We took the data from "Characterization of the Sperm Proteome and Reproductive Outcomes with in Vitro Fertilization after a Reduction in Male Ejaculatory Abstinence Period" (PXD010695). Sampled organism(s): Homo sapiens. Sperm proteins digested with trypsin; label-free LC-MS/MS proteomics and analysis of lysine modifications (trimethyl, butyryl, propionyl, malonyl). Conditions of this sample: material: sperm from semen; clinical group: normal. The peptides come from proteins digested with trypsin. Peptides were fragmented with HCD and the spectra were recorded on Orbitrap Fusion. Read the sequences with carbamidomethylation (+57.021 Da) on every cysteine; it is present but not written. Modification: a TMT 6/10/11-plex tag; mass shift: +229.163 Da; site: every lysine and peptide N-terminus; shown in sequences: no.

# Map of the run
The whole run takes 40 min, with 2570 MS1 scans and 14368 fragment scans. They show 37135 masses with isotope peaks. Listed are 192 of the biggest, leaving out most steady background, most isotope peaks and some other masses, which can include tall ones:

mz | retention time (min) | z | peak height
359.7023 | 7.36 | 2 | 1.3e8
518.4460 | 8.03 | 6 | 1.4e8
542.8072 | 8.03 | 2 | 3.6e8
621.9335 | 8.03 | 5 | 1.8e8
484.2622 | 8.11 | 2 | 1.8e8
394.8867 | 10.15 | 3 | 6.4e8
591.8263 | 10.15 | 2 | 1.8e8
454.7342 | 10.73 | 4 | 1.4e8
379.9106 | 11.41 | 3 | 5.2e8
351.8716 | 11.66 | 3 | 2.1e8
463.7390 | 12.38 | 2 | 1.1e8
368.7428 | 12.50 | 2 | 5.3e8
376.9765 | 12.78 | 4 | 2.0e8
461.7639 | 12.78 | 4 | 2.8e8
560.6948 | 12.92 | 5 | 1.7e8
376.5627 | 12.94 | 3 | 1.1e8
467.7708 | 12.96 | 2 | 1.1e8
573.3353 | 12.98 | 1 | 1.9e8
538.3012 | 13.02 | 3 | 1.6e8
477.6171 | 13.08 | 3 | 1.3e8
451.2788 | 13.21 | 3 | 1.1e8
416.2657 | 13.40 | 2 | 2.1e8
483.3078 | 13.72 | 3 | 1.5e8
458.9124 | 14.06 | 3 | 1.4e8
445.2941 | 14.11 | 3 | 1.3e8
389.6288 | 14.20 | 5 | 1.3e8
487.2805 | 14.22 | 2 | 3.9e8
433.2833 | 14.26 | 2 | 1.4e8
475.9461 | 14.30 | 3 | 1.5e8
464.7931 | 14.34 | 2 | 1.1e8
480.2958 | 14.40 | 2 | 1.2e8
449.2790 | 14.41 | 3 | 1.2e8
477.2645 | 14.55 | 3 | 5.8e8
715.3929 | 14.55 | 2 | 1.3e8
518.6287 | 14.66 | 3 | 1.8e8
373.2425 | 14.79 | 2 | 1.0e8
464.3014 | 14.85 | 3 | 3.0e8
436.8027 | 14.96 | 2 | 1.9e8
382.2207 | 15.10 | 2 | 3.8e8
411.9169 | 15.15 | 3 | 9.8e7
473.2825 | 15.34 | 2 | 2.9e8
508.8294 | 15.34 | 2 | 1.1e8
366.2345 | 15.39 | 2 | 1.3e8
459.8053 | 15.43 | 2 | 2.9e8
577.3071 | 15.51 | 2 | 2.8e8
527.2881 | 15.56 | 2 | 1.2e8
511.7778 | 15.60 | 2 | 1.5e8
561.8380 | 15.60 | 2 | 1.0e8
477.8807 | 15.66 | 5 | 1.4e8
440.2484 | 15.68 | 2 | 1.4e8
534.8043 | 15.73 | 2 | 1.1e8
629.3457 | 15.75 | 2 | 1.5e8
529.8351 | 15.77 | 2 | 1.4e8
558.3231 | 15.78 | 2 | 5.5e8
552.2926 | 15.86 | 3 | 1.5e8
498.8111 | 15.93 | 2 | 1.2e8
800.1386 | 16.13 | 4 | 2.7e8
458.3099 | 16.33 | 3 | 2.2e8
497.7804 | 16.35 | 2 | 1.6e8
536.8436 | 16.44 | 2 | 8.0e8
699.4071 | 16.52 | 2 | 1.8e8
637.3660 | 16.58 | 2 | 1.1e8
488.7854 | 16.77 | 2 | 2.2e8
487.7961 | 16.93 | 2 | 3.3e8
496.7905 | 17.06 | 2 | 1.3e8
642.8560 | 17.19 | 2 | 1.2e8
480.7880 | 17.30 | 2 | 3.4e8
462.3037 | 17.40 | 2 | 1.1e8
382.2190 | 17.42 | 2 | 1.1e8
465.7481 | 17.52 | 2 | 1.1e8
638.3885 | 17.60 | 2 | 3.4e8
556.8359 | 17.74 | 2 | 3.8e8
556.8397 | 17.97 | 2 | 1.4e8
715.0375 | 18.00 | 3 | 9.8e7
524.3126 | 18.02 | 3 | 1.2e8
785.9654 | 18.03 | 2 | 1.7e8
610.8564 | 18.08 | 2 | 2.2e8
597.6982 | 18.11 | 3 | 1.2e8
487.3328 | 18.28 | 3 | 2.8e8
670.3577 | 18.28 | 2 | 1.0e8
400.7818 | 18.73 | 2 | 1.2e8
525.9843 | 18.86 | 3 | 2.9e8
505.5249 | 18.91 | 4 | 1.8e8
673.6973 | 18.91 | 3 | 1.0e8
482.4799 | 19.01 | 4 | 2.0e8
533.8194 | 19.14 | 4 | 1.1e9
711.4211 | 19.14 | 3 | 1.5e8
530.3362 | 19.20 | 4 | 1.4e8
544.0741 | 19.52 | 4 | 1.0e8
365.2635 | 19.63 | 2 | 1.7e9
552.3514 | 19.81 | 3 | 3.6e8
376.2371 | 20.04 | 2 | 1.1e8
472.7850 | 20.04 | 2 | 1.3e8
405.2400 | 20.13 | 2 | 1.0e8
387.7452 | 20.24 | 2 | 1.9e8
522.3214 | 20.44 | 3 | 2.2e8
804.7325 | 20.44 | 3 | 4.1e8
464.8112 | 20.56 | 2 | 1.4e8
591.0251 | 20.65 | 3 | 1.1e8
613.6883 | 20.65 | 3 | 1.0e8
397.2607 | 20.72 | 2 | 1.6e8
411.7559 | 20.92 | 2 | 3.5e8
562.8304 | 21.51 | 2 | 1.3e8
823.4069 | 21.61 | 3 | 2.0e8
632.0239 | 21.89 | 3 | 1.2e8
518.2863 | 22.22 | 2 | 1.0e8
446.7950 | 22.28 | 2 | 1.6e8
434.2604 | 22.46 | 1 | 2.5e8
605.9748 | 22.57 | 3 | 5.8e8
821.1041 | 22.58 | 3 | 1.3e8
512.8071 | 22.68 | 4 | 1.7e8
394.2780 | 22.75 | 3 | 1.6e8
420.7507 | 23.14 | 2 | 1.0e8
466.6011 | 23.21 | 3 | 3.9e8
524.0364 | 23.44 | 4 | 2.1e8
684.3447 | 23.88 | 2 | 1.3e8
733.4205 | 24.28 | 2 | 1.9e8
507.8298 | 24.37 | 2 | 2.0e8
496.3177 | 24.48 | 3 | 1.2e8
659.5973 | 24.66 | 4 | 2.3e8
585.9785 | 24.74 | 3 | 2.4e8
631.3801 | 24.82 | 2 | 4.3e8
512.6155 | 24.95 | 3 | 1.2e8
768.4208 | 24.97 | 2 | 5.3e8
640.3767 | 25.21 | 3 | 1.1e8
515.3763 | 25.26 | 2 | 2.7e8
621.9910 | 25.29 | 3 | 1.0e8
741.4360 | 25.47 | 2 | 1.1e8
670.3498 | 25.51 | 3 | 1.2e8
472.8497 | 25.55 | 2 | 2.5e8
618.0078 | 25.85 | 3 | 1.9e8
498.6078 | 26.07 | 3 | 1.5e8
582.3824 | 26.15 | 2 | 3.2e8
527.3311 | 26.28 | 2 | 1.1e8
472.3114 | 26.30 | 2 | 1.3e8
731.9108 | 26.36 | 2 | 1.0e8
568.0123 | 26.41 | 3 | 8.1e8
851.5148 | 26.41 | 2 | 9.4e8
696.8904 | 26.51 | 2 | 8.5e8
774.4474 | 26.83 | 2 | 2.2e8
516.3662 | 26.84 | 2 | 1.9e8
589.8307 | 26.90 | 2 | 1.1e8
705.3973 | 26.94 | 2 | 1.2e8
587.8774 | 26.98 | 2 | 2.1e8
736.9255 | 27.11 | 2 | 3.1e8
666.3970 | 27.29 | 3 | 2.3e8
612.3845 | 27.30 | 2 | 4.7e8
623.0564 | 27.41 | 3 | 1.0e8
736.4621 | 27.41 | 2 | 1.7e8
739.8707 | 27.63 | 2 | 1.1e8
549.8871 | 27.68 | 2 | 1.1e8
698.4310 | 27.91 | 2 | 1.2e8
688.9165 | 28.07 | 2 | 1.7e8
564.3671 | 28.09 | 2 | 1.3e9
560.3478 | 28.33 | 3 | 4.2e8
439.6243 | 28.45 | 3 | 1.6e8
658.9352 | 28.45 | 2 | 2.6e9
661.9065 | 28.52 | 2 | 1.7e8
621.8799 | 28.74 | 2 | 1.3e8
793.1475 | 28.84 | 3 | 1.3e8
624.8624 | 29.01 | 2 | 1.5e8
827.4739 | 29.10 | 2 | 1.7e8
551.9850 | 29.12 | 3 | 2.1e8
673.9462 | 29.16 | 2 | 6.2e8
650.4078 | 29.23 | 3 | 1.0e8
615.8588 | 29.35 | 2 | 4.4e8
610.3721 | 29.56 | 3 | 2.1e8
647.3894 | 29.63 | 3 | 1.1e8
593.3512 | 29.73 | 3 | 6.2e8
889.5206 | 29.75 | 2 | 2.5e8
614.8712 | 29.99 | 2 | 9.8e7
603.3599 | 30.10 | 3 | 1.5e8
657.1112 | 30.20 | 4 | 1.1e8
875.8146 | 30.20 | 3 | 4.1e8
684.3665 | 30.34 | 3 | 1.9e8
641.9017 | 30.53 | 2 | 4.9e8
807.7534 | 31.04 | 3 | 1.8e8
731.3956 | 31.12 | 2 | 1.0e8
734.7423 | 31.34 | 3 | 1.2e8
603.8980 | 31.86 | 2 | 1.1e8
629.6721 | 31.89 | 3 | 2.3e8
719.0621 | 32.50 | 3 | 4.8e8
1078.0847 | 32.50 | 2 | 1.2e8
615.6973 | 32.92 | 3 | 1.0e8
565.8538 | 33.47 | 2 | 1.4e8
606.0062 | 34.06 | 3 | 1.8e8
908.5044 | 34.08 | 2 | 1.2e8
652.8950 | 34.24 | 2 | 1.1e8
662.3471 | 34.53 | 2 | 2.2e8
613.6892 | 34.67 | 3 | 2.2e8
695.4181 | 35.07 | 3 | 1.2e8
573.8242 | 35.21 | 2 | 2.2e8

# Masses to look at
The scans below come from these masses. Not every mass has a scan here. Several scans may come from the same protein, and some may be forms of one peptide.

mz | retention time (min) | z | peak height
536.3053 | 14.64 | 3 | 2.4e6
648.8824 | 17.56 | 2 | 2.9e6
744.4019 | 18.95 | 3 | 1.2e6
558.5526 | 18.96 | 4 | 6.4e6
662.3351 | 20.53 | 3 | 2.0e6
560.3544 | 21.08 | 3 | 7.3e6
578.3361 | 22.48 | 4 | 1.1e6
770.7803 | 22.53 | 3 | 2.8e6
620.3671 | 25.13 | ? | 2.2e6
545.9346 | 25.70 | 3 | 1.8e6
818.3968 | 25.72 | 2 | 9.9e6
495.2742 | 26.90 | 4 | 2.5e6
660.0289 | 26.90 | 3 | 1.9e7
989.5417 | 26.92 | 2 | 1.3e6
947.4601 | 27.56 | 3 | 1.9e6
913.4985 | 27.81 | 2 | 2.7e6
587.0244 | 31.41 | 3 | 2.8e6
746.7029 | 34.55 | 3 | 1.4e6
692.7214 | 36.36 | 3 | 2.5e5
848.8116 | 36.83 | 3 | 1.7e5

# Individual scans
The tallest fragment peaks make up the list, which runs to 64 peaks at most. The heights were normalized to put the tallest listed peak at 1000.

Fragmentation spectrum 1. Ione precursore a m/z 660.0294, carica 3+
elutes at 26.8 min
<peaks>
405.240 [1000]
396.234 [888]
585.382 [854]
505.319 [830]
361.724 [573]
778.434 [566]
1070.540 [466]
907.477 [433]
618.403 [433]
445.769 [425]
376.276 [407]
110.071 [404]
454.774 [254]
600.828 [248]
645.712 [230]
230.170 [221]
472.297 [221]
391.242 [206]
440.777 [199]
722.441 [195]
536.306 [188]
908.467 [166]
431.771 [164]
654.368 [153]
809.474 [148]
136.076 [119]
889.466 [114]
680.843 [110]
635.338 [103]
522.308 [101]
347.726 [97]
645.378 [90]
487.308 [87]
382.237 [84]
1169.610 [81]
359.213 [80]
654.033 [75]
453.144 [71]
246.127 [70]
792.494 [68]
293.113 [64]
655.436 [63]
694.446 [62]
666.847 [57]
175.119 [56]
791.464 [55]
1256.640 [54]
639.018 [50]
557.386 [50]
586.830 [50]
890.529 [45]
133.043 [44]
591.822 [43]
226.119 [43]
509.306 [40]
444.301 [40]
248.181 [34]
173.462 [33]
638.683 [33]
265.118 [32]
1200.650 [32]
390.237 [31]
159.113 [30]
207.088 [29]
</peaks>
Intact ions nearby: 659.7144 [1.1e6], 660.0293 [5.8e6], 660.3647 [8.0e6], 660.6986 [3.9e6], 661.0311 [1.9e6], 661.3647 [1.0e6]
First choice: EILHSVYECIEK
ID confidence: secure, 99%
Protein: Glycerol kinase 3 (GK3, Q14409) (or a close relative)
Matched peaks: Imm-H (110.07), Imm-C(cam) (133.04), Imm-Y (136.08), intact tag (230.17), internal-YE-CO (265.12), internal-YE (293.11), b1 (359.21), b4(2+) (361.72), y1 (376.28), b5-H2O(2+) (396.23), b5(2+) (405.24), a2 (444.30), b6-H2O(2+) (445.77), internal-YEC (453.14), b6(2+) (454.77), b2 (472.30), y2-H2O (487.31), y2 (505.32), b7(2+) (536.31), a3 (557.39), b3 (585.38), b8-H2O(2+) (591.82), b8(2+) (600.83), y3 (618.40), prec-H2O(3+) (654.03), prec-H2O(3+) iso1 (654.37), b9(2+) (680.84), a4 (694.45), b4 (722.44), y4 (778.43), b5-H2O (791.46), b5 (809.47), y5-H2O (889.47), b6-H2O (890.53), y5 (907.48), y6 (1070.54), y7 (1169.61), b8 (1200.65), y8 (1256.64)

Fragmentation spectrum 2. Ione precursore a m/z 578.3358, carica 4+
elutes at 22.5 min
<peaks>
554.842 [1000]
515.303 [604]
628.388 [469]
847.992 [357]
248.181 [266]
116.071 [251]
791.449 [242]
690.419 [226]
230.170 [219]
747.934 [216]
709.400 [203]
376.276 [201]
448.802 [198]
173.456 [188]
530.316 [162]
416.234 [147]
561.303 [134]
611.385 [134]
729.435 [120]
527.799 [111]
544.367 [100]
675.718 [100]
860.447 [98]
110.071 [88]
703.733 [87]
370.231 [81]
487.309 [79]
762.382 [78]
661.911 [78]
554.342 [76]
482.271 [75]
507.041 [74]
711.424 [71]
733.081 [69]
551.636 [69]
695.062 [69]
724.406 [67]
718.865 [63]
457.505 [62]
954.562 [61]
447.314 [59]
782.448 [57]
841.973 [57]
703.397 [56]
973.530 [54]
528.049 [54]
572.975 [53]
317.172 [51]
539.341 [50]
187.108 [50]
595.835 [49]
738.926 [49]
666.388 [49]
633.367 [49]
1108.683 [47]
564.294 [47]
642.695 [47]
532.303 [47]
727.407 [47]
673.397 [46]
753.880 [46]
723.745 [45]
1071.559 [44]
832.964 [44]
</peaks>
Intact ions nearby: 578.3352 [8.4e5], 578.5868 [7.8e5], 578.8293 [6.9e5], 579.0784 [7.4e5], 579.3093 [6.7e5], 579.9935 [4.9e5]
First choice: DAVITSN[+0.9840]GTLPDKYK
ID confidence: secure, 99%
Protein: Alpha-aminoadipic semialdehyde synthase, mitochondrial (AASS, Q9UDR5)
Matched peaks: intact tag (230.17), y5(3+) (370.23), y1 (376.28), b2 (416.23), y3(2+) (448.80), a3 (487.31), b3 (515.30), y2 (539.34), y5(2+) (554.84), y6(2+) (611.39), b4 (628.39), y7(2+) (661.91), y8(2+) (690.42), b5-H2O (711.42), b5 (729.44), y9-H2O(2+) (738.93), y9(2+) (747.93), y10-H2O(2+) (782.45), y10(2+) (791.45), y11-H2O(2+) (832.96), y11(2+) (841.97), b9-H2O (1071.56), y5 (1108.68)

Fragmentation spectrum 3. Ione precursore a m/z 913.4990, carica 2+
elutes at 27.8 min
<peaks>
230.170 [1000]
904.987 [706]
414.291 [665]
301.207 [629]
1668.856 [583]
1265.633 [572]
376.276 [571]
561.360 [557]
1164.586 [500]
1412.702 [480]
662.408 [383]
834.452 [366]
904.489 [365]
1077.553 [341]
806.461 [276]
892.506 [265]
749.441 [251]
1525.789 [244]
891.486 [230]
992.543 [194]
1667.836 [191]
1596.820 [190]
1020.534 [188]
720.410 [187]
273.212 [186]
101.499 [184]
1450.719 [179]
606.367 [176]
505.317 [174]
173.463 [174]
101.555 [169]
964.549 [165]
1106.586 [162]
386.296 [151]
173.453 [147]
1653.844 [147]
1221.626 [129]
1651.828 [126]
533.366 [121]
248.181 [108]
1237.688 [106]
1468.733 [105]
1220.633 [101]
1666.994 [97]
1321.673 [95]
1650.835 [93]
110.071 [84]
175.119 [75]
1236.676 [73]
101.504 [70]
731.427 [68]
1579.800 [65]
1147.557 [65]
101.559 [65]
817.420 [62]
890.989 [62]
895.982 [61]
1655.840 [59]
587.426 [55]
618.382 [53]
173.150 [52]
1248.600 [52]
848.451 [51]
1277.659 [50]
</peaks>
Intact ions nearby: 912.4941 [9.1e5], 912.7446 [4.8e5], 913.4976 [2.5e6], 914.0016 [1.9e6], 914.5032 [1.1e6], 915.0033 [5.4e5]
First choice: ALFTSGWNNTEK
ID confidence: secure, 99%
Protein: Kelch-like protein 10 (KLHL10, Q6JEL2)
Matched peaks: intact tag (230.17), a1 (273.21), b1 (301.21), y1 (376.28), a2 (386.30), b2 (414.29), y2 (505.32), a3 (533.37), b3 (561.36), y3 (606.37), b4 (662.41), y4 (720.41), b5-H2O (731.43), b5 (749.44), b6 (806.46), y5-NH3 (817.42), y5 (834.45), prec-H2O(2+) (904.49), prec-NH3(2+) (904.99), a7 (964.55), b7 (992.54), y6 (1020.53), y7 (1077.55), b8 (1106.59), y8-NH3 (1147.56), y8 (1164.59), b9 (1220.63), b9 iso1 (1221.63), y9-NH3 (1248.60), y9 (1265.63), b10 (1321.67), y10 (1412.70), b11 (1450.72), y11 (1525.79)

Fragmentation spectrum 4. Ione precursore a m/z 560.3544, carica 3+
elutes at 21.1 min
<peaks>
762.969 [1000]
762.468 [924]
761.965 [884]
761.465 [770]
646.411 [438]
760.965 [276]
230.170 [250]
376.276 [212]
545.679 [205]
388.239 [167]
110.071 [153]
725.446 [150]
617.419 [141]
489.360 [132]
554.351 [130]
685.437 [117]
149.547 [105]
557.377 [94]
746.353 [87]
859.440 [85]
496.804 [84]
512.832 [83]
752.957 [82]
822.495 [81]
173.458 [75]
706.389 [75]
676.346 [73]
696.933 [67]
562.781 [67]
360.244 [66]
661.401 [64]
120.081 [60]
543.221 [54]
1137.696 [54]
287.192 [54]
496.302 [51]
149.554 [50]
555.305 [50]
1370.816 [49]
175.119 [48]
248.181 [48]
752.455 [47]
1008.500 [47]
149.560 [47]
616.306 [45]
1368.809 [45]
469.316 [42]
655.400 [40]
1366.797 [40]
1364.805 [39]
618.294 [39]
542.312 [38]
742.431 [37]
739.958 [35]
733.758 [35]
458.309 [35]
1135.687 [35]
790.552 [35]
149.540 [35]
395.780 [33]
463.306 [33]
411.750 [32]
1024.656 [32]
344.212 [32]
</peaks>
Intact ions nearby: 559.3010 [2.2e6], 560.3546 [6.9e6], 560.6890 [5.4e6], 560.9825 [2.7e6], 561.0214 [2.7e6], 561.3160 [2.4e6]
First choice: GTPGLSFGKK
ID confidence: secure, 99%
Protein: Isobutyryl-CoA dehydrogenase, mitochondrial (ACAD8, Q9UKU7)
Matched peaks: Imm-F (120.08), intact tag (230.17), b1 (287.19), a2 (360.24), y1 (376.28), b2 (388.24), y3(2+) (395.78), y4(2+) (469.32), y5(2+) (512.83), b4 (542.31), prec-H2O(3+) (554.35), y8(2+) (646.41), b5 (655.40), y9(2+) (696.93), b6 (742.43), y3 (790.55), y5 (1024.66)

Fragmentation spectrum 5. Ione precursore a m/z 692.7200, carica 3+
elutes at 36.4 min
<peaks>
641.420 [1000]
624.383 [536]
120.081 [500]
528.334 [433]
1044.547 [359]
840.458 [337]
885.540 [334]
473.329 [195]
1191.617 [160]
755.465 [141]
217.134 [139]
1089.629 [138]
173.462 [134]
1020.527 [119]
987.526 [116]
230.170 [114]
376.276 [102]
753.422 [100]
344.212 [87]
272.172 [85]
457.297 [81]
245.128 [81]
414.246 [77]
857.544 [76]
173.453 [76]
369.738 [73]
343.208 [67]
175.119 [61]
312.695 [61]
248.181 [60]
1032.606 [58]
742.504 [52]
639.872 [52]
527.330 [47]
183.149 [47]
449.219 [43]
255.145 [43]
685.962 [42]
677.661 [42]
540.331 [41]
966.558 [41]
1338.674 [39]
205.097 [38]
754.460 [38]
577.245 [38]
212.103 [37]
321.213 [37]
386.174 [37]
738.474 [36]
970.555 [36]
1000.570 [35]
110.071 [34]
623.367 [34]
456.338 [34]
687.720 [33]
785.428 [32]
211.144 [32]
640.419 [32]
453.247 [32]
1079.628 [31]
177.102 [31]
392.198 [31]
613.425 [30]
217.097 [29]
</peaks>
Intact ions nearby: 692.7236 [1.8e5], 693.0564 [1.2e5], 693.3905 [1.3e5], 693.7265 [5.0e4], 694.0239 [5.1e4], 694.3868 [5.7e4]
First choice: NLALPFFGFSEPLAAPR
ID confidence: secure, 99%
Protein: Ubiquitin-like modifier-activating enzyme 1 (UBA1, P22314)
Matched peaks: Imm-F (120.08), y1 (175.12), internal-FG-CO (177.10), internal-LP-CO (183.15), internal-FG (205.10), internal-LP (211.14), internal-PF-CO (217.13), intact tag (230.17), internal-PF (245.13), y2-NH3 (255.15), y2 (272.17), y6(2+) (312.70), y3 (343.21), b1 (344.21), internal-PFF (392.20), y4 (414.25), internal-PFFG (449.22), b2 (457.30), y5 (527.33), b3 (528.33), a4 (613.43), y6 (624.38), b4 (641.42), b5 (738.47), y7 (753.42), y8 (840.46), a6 (857.54), b6 (885.54), y9 (987.53), b7 (1032.61), y10 (1044.55), b8 (1089.63), y11 (1191.62), y12 (1338.67)

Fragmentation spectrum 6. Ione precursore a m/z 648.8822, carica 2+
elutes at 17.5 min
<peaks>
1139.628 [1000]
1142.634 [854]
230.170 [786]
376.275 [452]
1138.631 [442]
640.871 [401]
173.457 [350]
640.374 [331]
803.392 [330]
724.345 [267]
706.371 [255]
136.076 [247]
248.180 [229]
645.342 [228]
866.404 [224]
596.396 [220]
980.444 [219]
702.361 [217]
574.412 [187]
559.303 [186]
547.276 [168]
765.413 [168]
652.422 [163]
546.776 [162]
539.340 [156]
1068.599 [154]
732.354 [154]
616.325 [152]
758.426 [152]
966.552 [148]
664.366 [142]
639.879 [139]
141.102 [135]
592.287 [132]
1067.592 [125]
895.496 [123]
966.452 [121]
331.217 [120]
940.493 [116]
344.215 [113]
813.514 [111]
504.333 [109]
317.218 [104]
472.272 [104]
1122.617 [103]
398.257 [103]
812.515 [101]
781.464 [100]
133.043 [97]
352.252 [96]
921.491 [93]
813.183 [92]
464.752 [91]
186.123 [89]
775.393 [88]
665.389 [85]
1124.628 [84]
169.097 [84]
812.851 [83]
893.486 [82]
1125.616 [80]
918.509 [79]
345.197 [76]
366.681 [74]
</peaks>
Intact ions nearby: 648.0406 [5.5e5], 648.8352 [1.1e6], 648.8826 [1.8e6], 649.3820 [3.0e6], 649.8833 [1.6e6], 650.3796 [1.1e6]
First choice: TGQEIYK
ID confidence: secure, 99%
Protein: Rab5 GDP/GTP exchange factor (RABGEF1, Q9UJ41)
Matched peaks: Imm-Y (136.08), intact tag (230.17), b1 (331.22), y1 (376.28), y2 (539.34), prec-H2O(2+) (639.88), prec-NH3(2+) (640.37), prec-NH3(2+) iso1 (640.87), b4 (645.34), y3 (652.42), b5 (758.43), y4 (781.46), b6 (921.49), y6 (966.55)

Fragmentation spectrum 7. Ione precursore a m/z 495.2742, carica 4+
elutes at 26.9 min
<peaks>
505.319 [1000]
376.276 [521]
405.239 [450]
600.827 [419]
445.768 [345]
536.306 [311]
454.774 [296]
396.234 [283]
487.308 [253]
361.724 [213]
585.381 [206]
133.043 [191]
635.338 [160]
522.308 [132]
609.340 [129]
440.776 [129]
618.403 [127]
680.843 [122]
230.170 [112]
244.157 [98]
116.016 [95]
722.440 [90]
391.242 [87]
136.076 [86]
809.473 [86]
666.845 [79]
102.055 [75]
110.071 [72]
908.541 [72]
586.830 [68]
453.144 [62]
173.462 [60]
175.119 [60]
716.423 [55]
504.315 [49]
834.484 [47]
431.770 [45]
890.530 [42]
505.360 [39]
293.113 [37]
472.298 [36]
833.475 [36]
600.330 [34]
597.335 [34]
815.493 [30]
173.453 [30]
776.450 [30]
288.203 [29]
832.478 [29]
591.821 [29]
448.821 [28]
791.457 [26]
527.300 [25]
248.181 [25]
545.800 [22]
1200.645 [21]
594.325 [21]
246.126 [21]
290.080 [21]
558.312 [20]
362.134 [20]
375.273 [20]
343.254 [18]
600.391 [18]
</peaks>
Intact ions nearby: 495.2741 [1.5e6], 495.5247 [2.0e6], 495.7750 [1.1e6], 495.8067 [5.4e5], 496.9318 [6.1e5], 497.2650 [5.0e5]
Same neutral mass as scan 1, at another charge and at about the same time. Shared peaks include that scan's b6(2+), b7(2+), b8, b8(2+), b9(2+), y1, y2 and y3.
First choice: EILHSVYECIEK
ID confidence: secure, 98%
Protein: Glycerol kinase 3 (GK3, Q14409) (or a close relative)
Matched peaks: Imm-E (102.06), Imm-H (110.07), Imm-C(cam) (133.04), Imm-Y (136.08), intact tag (230.17), y2-H2O(2+) (244.16), internal-EC (290.08), internal-YE (293.11), b4(2+) (361.72), y1 (376.28), b5-H2O(2+) (396.23), b5(2+) (405.24), b6-H2O(2+) (445.77), internal-YEC (453.14), b6(2+) (454.77), b2 (472.30), y2-H2O (487.31), y2 (505.32), b7-H2O(2+) (527.30), b7(2+) (536.31), b3 (585.38), b8-H2O(2+) (591.82), y3-H2O (600.39), b8(2+) (600.83), y3 (618.40), b9(2+) (680.84), b4 (722.44), b5-H2O (791.46), b5 (809.47), b6-H2O (890.53), b6 (908.54), b8 (1200.65)

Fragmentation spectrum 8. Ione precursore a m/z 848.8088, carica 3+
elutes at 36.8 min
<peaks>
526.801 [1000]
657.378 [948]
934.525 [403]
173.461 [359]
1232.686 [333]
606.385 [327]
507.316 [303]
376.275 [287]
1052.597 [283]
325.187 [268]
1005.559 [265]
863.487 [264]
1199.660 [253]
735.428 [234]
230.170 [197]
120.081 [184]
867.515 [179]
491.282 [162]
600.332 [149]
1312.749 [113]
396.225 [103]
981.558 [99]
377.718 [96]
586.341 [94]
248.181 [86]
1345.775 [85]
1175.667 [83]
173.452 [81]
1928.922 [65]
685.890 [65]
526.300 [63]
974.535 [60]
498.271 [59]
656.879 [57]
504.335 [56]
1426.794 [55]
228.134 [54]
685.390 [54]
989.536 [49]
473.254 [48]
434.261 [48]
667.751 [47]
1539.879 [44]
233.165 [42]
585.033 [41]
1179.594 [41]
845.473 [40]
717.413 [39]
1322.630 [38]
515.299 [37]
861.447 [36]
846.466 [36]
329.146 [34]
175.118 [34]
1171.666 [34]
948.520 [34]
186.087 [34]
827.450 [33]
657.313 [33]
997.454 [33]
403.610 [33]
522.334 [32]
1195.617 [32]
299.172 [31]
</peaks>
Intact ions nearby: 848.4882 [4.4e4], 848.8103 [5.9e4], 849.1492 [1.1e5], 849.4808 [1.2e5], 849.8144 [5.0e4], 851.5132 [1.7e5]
First choice: AGDLAPINAFIGGLAAQEVMK
ID confidence: probable, 90%
Protein: Ubiquitin-like modifier-activating enzyme 1 (UBA1, P22314)
Matched peaks: Imm-F (120.08), internal-NA (186.09), internal-IN (228.13), intact tag (230.17), internal-INA (299.17), internal-PIN (325.19), internal-AQE (329.15), y1 (376.28), internal-APIN (396.23), b3 (473.25), y2 (507.32), b4 (586.34), y3 (606.39), b5 (657.38), y4-H2O (717.41), y4 (735.43), y5-H2O (845.47), y5-NH3 (846.47), y5 (863.49), b7 (867.52), y6 (934.53), b8 (981.56), y7 (1005.56), b9 (1052.60), a10 (1171.67), y9 (1175.67), b10 (1199.66), y10 (1232.69), b11 (1312.75), y11 (1345.78), b13 (1426.79), b14 (1539.88)

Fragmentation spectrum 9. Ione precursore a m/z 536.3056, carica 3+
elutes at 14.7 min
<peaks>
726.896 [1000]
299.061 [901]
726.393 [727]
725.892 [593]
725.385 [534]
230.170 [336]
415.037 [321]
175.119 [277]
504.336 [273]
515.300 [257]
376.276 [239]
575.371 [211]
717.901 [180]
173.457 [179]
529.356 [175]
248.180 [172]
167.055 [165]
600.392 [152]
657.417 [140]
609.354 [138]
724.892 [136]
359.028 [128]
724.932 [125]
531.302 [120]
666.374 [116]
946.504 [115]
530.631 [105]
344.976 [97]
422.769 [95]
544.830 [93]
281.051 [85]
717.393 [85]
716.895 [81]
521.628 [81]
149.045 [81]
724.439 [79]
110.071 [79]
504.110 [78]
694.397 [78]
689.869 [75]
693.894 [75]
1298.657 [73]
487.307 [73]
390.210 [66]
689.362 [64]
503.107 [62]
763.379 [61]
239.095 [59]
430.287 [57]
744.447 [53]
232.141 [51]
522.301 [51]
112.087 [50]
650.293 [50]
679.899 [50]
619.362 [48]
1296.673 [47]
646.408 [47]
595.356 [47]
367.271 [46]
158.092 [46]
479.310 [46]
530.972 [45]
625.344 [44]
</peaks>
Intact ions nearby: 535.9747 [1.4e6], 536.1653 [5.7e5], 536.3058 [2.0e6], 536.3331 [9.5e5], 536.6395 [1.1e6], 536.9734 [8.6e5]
First choice: QKELMENTR
ID confidence: probable, 90%
Protein: Cilia- and flagella-associated protein 53 (CFAP53, Q96M91)
Matched peaks: Imm-R-NH3 (112.09), y1-NH3 (158.09), y1 (175.12), intact tag (230.17), y3 (390.21), b3(2+) (422.77), b4(2+) (479.31), prec-NH3(3+) (530.63), b5(2+) (544.83), b6(2+) (609.35), y8(2+) (625.34), y5 (650.29), b7(2+) (666.37), b8(2+) (716.90), b8(2+) iso1 (717.39), y6 (763.38)

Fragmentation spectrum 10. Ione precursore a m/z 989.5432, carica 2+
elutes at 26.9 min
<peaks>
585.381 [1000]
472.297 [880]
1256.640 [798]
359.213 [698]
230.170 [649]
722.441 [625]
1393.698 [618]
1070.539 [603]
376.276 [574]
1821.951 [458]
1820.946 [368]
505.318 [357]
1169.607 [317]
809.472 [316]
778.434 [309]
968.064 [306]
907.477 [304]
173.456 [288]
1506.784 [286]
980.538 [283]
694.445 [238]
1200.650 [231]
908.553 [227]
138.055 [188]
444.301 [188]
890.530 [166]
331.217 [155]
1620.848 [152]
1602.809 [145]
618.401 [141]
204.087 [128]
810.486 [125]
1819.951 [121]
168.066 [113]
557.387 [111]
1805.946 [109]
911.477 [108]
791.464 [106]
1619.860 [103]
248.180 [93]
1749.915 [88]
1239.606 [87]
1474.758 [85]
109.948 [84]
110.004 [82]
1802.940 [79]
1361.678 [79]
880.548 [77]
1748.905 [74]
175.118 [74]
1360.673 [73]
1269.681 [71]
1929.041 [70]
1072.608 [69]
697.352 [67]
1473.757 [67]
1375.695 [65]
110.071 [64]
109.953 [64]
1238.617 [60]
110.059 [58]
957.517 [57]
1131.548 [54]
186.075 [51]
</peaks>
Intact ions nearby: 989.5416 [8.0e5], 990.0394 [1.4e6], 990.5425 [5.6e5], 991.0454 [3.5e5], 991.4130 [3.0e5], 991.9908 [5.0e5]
The same neutral mass as scan 7, in a different charge state and at about the same time. Shared peaks include that scan's b2, b3, b4, b5, b8, y1, y2 and y3.
First choice: EILHSVYECIEK
ID confidence: secure, 99%
Protein: Glycerol kinase 3 (GK3, Q14409) (or a close relative)
Matched peaks: Imm-H (110.07), intact tag (230.17), a1 (331.22), b1 (359.21), y1 (376.28), a2 (444.30), b2 (472.30), y2 (505.32), a3 (557.39), b3 (585.38), y3 (618.40), a4 (694.45), y9(2+) (697.35), b4 (722.44), y4 (778.43), b5-H2O (791.46), b5 (809.47), b6-H2O (890.53), y5 (907.48), prec-H2O(2+) (980.54), y6 (1070.54), y7 (1169.61), b8 (1200.65), y8-NH3 (1239.61), y8 (1256.64), b9 (1360.67), b9 iso1 (1361.68), y9-H2O (1375.70), y9 (1393.70), b10 (1473.76), b10 iso1 (1474.76), y10 (1506.78), b11 (1602.81), y11 (1619.86)

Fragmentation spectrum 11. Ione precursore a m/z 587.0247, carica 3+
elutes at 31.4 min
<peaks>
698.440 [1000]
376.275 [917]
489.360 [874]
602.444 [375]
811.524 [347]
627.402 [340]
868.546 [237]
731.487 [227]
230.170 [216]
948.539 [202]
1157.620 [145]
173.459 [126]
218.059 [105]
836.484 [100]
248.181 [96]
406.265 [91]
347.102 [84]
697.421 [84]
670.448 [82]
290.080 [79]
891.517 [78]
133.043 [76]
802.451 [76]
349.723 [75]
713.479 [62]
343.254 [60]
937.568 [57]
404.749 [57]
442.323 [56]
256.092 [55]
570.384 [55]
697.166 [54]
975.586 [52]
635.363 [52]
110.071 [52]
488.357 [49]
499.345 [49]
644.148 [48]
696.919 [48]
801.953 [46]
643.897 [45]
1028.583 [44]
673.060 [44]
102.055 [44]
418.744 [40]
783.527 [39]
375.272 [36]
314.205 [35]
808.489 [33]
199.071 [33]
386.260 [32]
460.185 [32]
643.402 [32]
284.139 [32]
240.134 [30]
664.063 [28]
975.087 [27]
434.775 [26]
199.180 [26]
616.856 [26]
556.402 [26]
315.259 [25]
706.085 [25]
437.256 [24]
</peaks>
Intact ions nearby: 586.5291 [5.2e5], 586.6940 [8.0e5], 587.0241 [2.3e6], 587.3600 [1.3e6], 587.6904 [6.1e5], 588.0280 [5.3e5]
First choice: LVGAGAIGCELLK
ID confidence: secure, 99%
Protein: Ubiquitin-like modifier-activating enzyme 1 (UBA1, P22314) (or a close relative)
Matched peaks: Imm-E (102.06), Imm-C(cam) (133.04), internal-GC (218.06), intact tag (230.17), internal-CE (290.08), a1 (315.26), b1 (343.25), internal-GCE (347.10), y1 (376.28), y5-H2O(2+) (437.26), b2 (442.32), internal-IGCE (460.19), y2 (489.36), b3 (499.35), b4 (570.38), y3 (602.44), b5 (627.40), a6 (670.45), b6 (698.44), y4-H2O (713.48), y4 (731.49), a7 (783.53), b7 (811.52), b8 (868.55), y5 (891.52), y6 (948.54), b9 (1028.58), b10 (1157.62)

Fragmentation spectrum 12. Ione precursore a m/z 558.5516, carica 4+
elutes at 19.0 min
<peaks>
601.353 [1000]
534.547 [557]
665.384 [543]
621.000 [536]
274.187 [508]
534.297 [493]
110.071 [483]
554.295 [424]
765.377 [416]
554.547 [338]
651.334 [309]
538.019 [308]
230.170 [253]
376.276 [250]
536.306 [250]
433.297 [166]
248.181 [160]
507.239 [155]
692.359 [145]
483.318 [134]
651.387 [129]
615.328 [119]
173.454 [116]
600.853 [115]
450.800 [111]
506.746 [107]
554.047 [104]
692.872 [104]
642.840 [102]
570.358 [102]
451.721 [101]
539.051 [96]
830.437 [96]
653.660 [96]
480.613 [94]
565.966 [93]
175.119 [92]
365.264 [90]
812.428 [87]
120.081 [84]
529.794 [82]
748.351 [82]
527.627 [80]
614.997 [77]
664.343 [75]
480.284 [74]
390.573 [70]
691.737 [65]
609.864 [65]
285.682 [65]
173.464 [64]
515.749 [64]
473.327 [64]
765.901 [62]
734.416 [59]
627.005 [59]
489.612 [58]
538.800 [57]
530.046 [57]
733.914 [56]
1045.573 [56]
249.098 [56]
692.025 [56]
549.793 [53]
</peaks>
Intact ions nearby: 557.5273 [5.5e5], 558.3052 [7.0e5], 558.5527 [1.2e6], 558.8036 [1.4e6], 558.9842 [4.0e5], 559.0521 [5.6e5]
First choice: LKAEWDQHNDCK
ID confidence: secure, 99%
Protein: Cilia- and flagella-associated protein 53 (CFAP53, Q96M91)
Matched peaks: Imm-H (110.07), intact tag (230.17), y1 (376.28), b4(2+) (450.80), y5(2+) (451.72), b8(3+) (489.61), y6-H2O(2+) (506.75), y6-NH3(2+) (507.24), y6(2+) (515.75), b9(3+) (527.63), y2 (536.31), prec-H2O(4+) (554.05), prec-NH3(4+) (554.30), prec-NH3(4+) iso1 (554.55), b10(3+) (565.97), b6(2+) (601.35), y3 (651.33), b7(2+) (665.38), b8(2+) (733.91), b8(2+) iso1 (734.42), y4-NH3 (748.35), y4 (765.38)

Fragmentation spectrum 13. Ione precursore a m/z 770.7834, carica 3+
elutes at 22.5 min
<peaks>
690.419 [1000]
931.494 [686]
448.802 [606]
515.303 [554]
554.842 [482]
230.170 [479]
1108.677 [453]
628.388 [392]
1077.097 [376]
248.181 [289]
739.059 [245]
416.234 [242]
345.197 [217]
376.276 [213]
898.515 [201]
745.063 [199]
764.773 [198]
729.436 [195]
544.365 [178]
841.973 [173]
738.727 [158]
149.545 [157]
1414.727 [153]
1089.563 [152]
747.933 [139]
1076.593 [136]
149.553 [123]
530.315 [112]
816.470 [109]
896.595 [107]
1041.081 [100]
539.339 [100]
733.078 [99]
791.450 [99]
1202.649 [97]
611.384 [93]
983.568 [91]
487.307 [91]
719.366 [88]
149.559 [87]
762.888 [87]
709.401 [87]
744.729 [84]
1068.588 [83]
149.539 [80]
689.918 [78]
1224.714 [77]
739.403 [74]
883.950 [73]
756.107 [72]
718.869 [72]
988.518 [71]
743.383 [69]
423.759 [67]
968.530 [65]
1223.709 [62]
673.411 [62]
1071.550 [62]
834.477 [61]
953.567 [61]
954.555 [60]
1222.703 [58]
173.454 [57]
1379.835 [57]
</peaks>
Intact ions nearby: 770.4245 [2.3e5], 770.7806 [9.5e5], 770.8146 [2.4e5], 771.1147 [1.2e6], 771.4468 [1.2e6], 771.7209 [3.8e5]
Same neutral mass as scan 2, in a different charge state and at about the same time. Recurring here: scan 2's y3(2+), y5, y5(2+), y6(2+), y8(2+), y9(2+), y10(2+) and y11(2+).
First choice: DAVITSN[+0.9840]GTLPDKYK
ID confidence: probable, 90%
Protein: Alpha-aminoadipic semialdehyde synthase, mitochondrial (AASS, Q9UDR5)
Matched peaks: intact tag (230.17), b1 (345.20), y1 (376.28), b2 (416.23), y3(2+) (448.80), a3 (487.31), b3 (515.30), y2 (539.34), y5(2+) (554.84), y6(2+) (611.38), b4 (628.39), y8(2+) (690.42), b5 (729.44), y9(2+) (747.93), prec-H2O(3+) (764.77), y10(2+) (791.45), b6 (816.47), y11(2+) (841.97), y3 (896.60), y12(2+) (898.52), b7 (931.49), y14(2+) (983.57), b8 (988.52), b9-H2O (1071.55), b9 (1089.56), y5 (1108.68), b10 (1202.65), y8 (1379.84), b12 (1414.73)

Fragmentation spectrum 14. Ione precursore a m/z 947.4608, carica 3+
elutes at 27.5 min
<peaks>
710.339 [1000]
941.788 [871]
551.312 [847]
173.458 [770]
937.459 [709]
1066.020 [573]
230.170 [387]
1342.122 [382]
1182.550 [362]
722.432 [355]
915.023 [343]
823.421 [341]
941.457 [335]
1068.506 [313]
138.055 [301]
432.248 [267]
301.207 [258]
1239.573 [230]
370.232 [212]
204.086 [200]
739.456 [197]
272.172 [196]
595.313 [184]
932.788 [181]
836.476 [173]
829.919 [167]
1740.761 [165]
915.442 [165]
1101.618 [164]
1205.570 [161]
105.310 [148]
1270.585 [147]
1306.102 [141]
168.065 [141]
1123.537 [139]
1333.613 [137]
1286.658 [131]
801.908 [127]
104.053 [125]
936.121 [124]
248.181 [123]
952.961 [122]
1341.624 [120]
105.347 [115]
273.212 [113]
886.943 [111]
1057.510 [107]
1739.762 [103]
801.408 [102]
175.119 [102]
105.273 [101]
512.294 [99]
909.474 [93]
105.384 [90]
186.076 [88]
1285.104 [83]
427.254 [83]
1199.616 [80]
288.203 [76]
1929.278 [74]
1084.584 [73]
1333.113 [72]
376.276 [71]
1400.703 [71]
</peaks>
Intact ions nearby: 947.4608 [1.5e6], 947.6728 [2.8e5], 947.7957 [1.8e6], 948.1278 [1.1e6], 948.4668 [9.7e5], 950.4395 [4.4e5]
First choice: AMYDLNMNGPSNSDFTNPLTRPR
ID confidence: secure, 99%
Protein: Kelch-like protein 10 (KLHL10, Q6JEL2)
Matched peaks: Imm-M (104.05), y1 (175.12), intact tag (230.17), y2 (272.17), a1 (273.21), b1 (301.21), y6(2+) (370.23), y7(2+) (427.25), b2 (432.25), y4-NH3 (512.29), y9(2+) (551.31), b3 (595.31), b4 (710.34), y6-NH3 (722.43), y6 (739.46), y14(2+) (801.41), y14(2+) iso1 (801.91), b5 (823.42), y15(2+) (829.92), y7-NH3 (836.48), y16(2+) (886.94), a6 (909.47), b6 (937.46), prec-H2O(3+) (941.46), prec-NH3(3+) (941.79), y19-NH3(2+) (1057.51), y19(2+) (1066.02), b7 (1068.51), y9-NH3 (1084.58), y9 (1101.62), y20(2+) (1123.54), b8 (1182.55), y10-NH3 (1199.62), b9 (1239.57), y22(2+) (1270.59), b21(2+) (1285.10), y11-NH3 (1286.66), y12-NH3 (1400.70), b14 (1739.76), b14 iso1 (1740.76)

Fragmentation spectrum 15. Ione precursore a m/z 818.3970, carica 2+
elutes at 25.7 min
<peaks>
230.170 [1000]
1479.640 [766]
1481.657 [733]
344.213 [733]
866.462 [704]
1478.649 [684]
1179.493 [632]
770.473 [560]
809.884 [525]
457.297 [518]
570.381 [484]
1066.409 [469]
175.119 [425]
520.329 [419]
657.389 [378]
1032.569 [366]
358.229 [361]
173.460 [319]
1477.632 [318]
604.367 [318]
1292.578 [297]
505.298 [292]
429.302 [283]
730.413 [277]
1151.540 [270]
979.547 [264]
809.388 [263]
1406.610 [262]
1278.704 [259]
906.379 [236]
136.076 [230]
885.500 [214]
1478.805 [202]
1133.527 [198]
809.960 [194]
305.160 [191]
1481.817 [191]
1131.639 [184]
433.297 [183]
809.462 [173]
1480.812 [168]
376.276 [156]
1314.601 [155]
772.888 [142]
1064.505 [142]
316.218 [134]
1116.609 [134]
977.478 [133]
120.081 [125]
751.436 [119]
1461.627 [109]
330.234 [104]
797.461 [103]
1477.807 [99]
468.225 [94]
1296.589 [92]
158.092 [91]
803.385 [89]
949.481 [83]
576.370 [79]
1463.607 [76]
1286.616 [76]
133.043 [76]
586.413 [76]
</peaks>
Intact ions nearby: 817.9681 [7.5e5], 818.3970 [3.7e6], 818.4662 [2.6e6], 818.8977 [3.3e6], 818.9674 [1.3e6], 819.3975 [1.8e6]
First choice: NILCSCSSYFR
ID confidence: secure, 99%
Protein: Kelch-like protein 10 (KLHL10, Q6JEL2)
Matched peaks: Imm-F (120.08), Imm-C(cam) (133.04), Imm-Y (136.08), y1-NH3 (158.09), y1 (175.12), intact tag (230.17), y2-NH3 (305.16), a1 (316.22), b1 (344.21), a2 (429.30), b2 (457.30), y3-NH3 (468.23), b3 (570.38), b4 (730.41), prec-H2O(2+) (809.39), prec-NH3(2+) (809.88), y7 (906.38), a6 (949.48), b6 (977.48), b7 (1064.51), y8 (1066.41), b8-H2O (1133.53), b8 (1151.54), y9 (1179.49), a9 (1286.62), y10 (1292.58), b9-H2O (1296.59), b9 (1314.60)

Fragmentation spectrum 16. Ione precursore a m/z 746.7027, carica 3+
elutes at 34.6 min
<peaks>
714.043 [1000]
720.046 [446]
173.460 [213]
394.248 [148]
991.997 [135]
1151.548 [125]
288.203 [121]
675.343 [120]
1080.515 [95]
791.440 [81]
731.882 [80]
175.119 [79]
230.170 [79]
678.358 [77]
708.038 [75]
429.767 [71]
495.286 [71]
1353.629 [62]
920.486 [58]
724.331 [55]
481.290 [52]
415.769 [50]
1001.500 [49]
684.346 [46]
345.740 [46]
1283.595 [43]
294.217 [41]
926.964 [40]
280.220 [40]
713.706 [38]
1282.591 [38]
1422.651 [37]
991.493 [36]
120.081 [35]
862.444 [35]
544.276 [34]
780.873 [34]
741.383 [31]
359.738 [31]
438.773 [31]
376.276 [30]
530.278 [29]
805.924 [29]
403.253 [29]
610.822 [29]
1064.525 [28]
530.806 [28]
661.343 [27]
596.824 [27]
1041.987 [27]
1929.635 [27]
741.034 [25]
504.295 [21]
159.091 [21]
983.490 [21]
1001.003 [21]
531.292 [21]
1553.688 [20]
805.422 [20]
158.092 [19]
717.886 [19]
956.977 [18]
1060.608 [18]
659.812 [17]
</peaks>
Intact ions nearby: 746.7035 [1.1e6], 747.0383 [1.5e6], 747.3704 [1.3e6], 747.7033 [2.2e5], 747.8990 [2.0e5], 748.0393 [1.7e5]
First choice: KMS[+79.9663]AMACEIFNELR
ID confidence: secure, 99%
Protein: Kelch-like protein 10 (KLHL10, Q6JEL2)
Matched peaks: Imm-F (120.08), y1-NH3 (158.09), y1 (175.12), intact tag (230.17), y2 (288.20), b1(2+) (294.22), b2(2+) (359.74), b3-H3PO4(2+) (394.25), b4-H3PO4(2+) (429.77), b5-H3PO4(2+) (495.29), b6-H3PO4(2+) (530.81), y4 (531.29), b5(2+) (544.28), b7-H3PO4(2+) (610.82), b7(2+) (659.81), b8-H3PO4(2+) (675.34), y5 (678.36), prec-H3PO4(3+) (714.04), b8(2+) (724.33), b9-H3PO4(2+) (731.88), b9(2+) (780.87), y6 (791.44), b10-H3PO4(2+) (805.42), b10-H3PO4(2+) iso1 (805.92), b11-H3PO4(2+) (862.44), y7 (920.49), b12-H3PO4(2+) (926.96), b6-H3PO4 (1060.61), y8 (1080.52), y9 (1151.55), y10 (1282.59), y10 iso1 (1283.60), y11 (1353.63), y12-H3PO4 (1422.65), y13-H3PO4 (1553.69)

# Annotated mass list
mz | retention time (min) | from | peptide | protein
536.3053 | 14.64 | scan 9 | QKELMENTR | CFAP53
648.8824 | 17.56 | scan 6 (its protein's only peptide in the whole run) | TGQEIYK | RABGEF1 (rests on one peptide)
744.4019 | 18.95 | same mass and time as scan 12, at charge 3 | LKAEWDQHNDCK | CFAP53
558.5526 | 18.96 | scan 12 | LKAEWDQHNDCK | CFAP53
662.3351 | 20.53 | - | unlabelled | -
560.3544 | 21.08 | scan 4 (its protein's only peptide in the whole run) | GTPGLSFGKK | ACAD8 (rests on one peptide)
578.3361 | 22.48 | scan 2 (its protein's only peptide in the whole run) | DAVITSN[+0.9840]GTLPDKYK | AASS (rests on one peptide)
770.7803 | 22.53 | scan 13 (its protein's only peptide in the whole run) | DAVITSN[+0.9840]GTLPDKYK | AASS (rests on one peptide)
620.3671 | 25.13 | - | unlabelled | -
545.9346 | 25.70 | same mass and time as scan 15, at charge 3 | NILCSCSSYFR | KLHL10
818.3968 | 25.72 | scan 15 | NILCSCSSYFR | KLHL10
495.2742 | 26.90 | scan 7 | EILHSVYECIEK | GK3 (or a close relative)
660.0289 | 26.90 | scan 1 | EILHSVYECIEK | GK3 (or a close relative)
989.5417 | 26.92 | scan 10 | EILHSVYECIEK | GK3 (or a close relative)
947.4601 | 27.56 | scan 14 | AMYDLNMNGPSNSDFTNPLTRPR | KLHL10
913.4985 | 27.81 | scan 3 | ALFTSGWNNTEK | KLHL10
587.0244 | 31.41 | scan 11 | LVGAGAIGCELLK | UBA1 (or a close relative)
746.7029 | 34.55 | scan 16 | KMS[+79.9663]AMACEIFNELR | KLHL10
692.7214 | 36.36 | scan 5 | NLALPFFGFSEPLAAPR | UBA1
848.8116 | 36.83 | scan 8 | AGDLAPINAFIGGLAAQEVMK | UBA1

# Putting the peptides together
- Scans 3, 14, 15 and 16: 4 peptides of Kelch-like protein 10 (KLHL10, Q6JEL2). These scans cover residues 20-33, 55-77 and 265-287 of its 608 residues.
- Scans 5, 8 and 11: 3 peptides of Ubiquitin-like modifier-activating enzyme 1 (UBA1, P22314). These scans cover residues 391-411, 473-485 and 928-944 of its 1058 residues. 1 of the peptides could also come from a close relative.
- Scans 9 and 12: 2 peptides of Cilia- and flagella-associated protein 53 (CFAP53, Q96M91). These scans cover residues 62-73 and 223-231 of its 514 residues.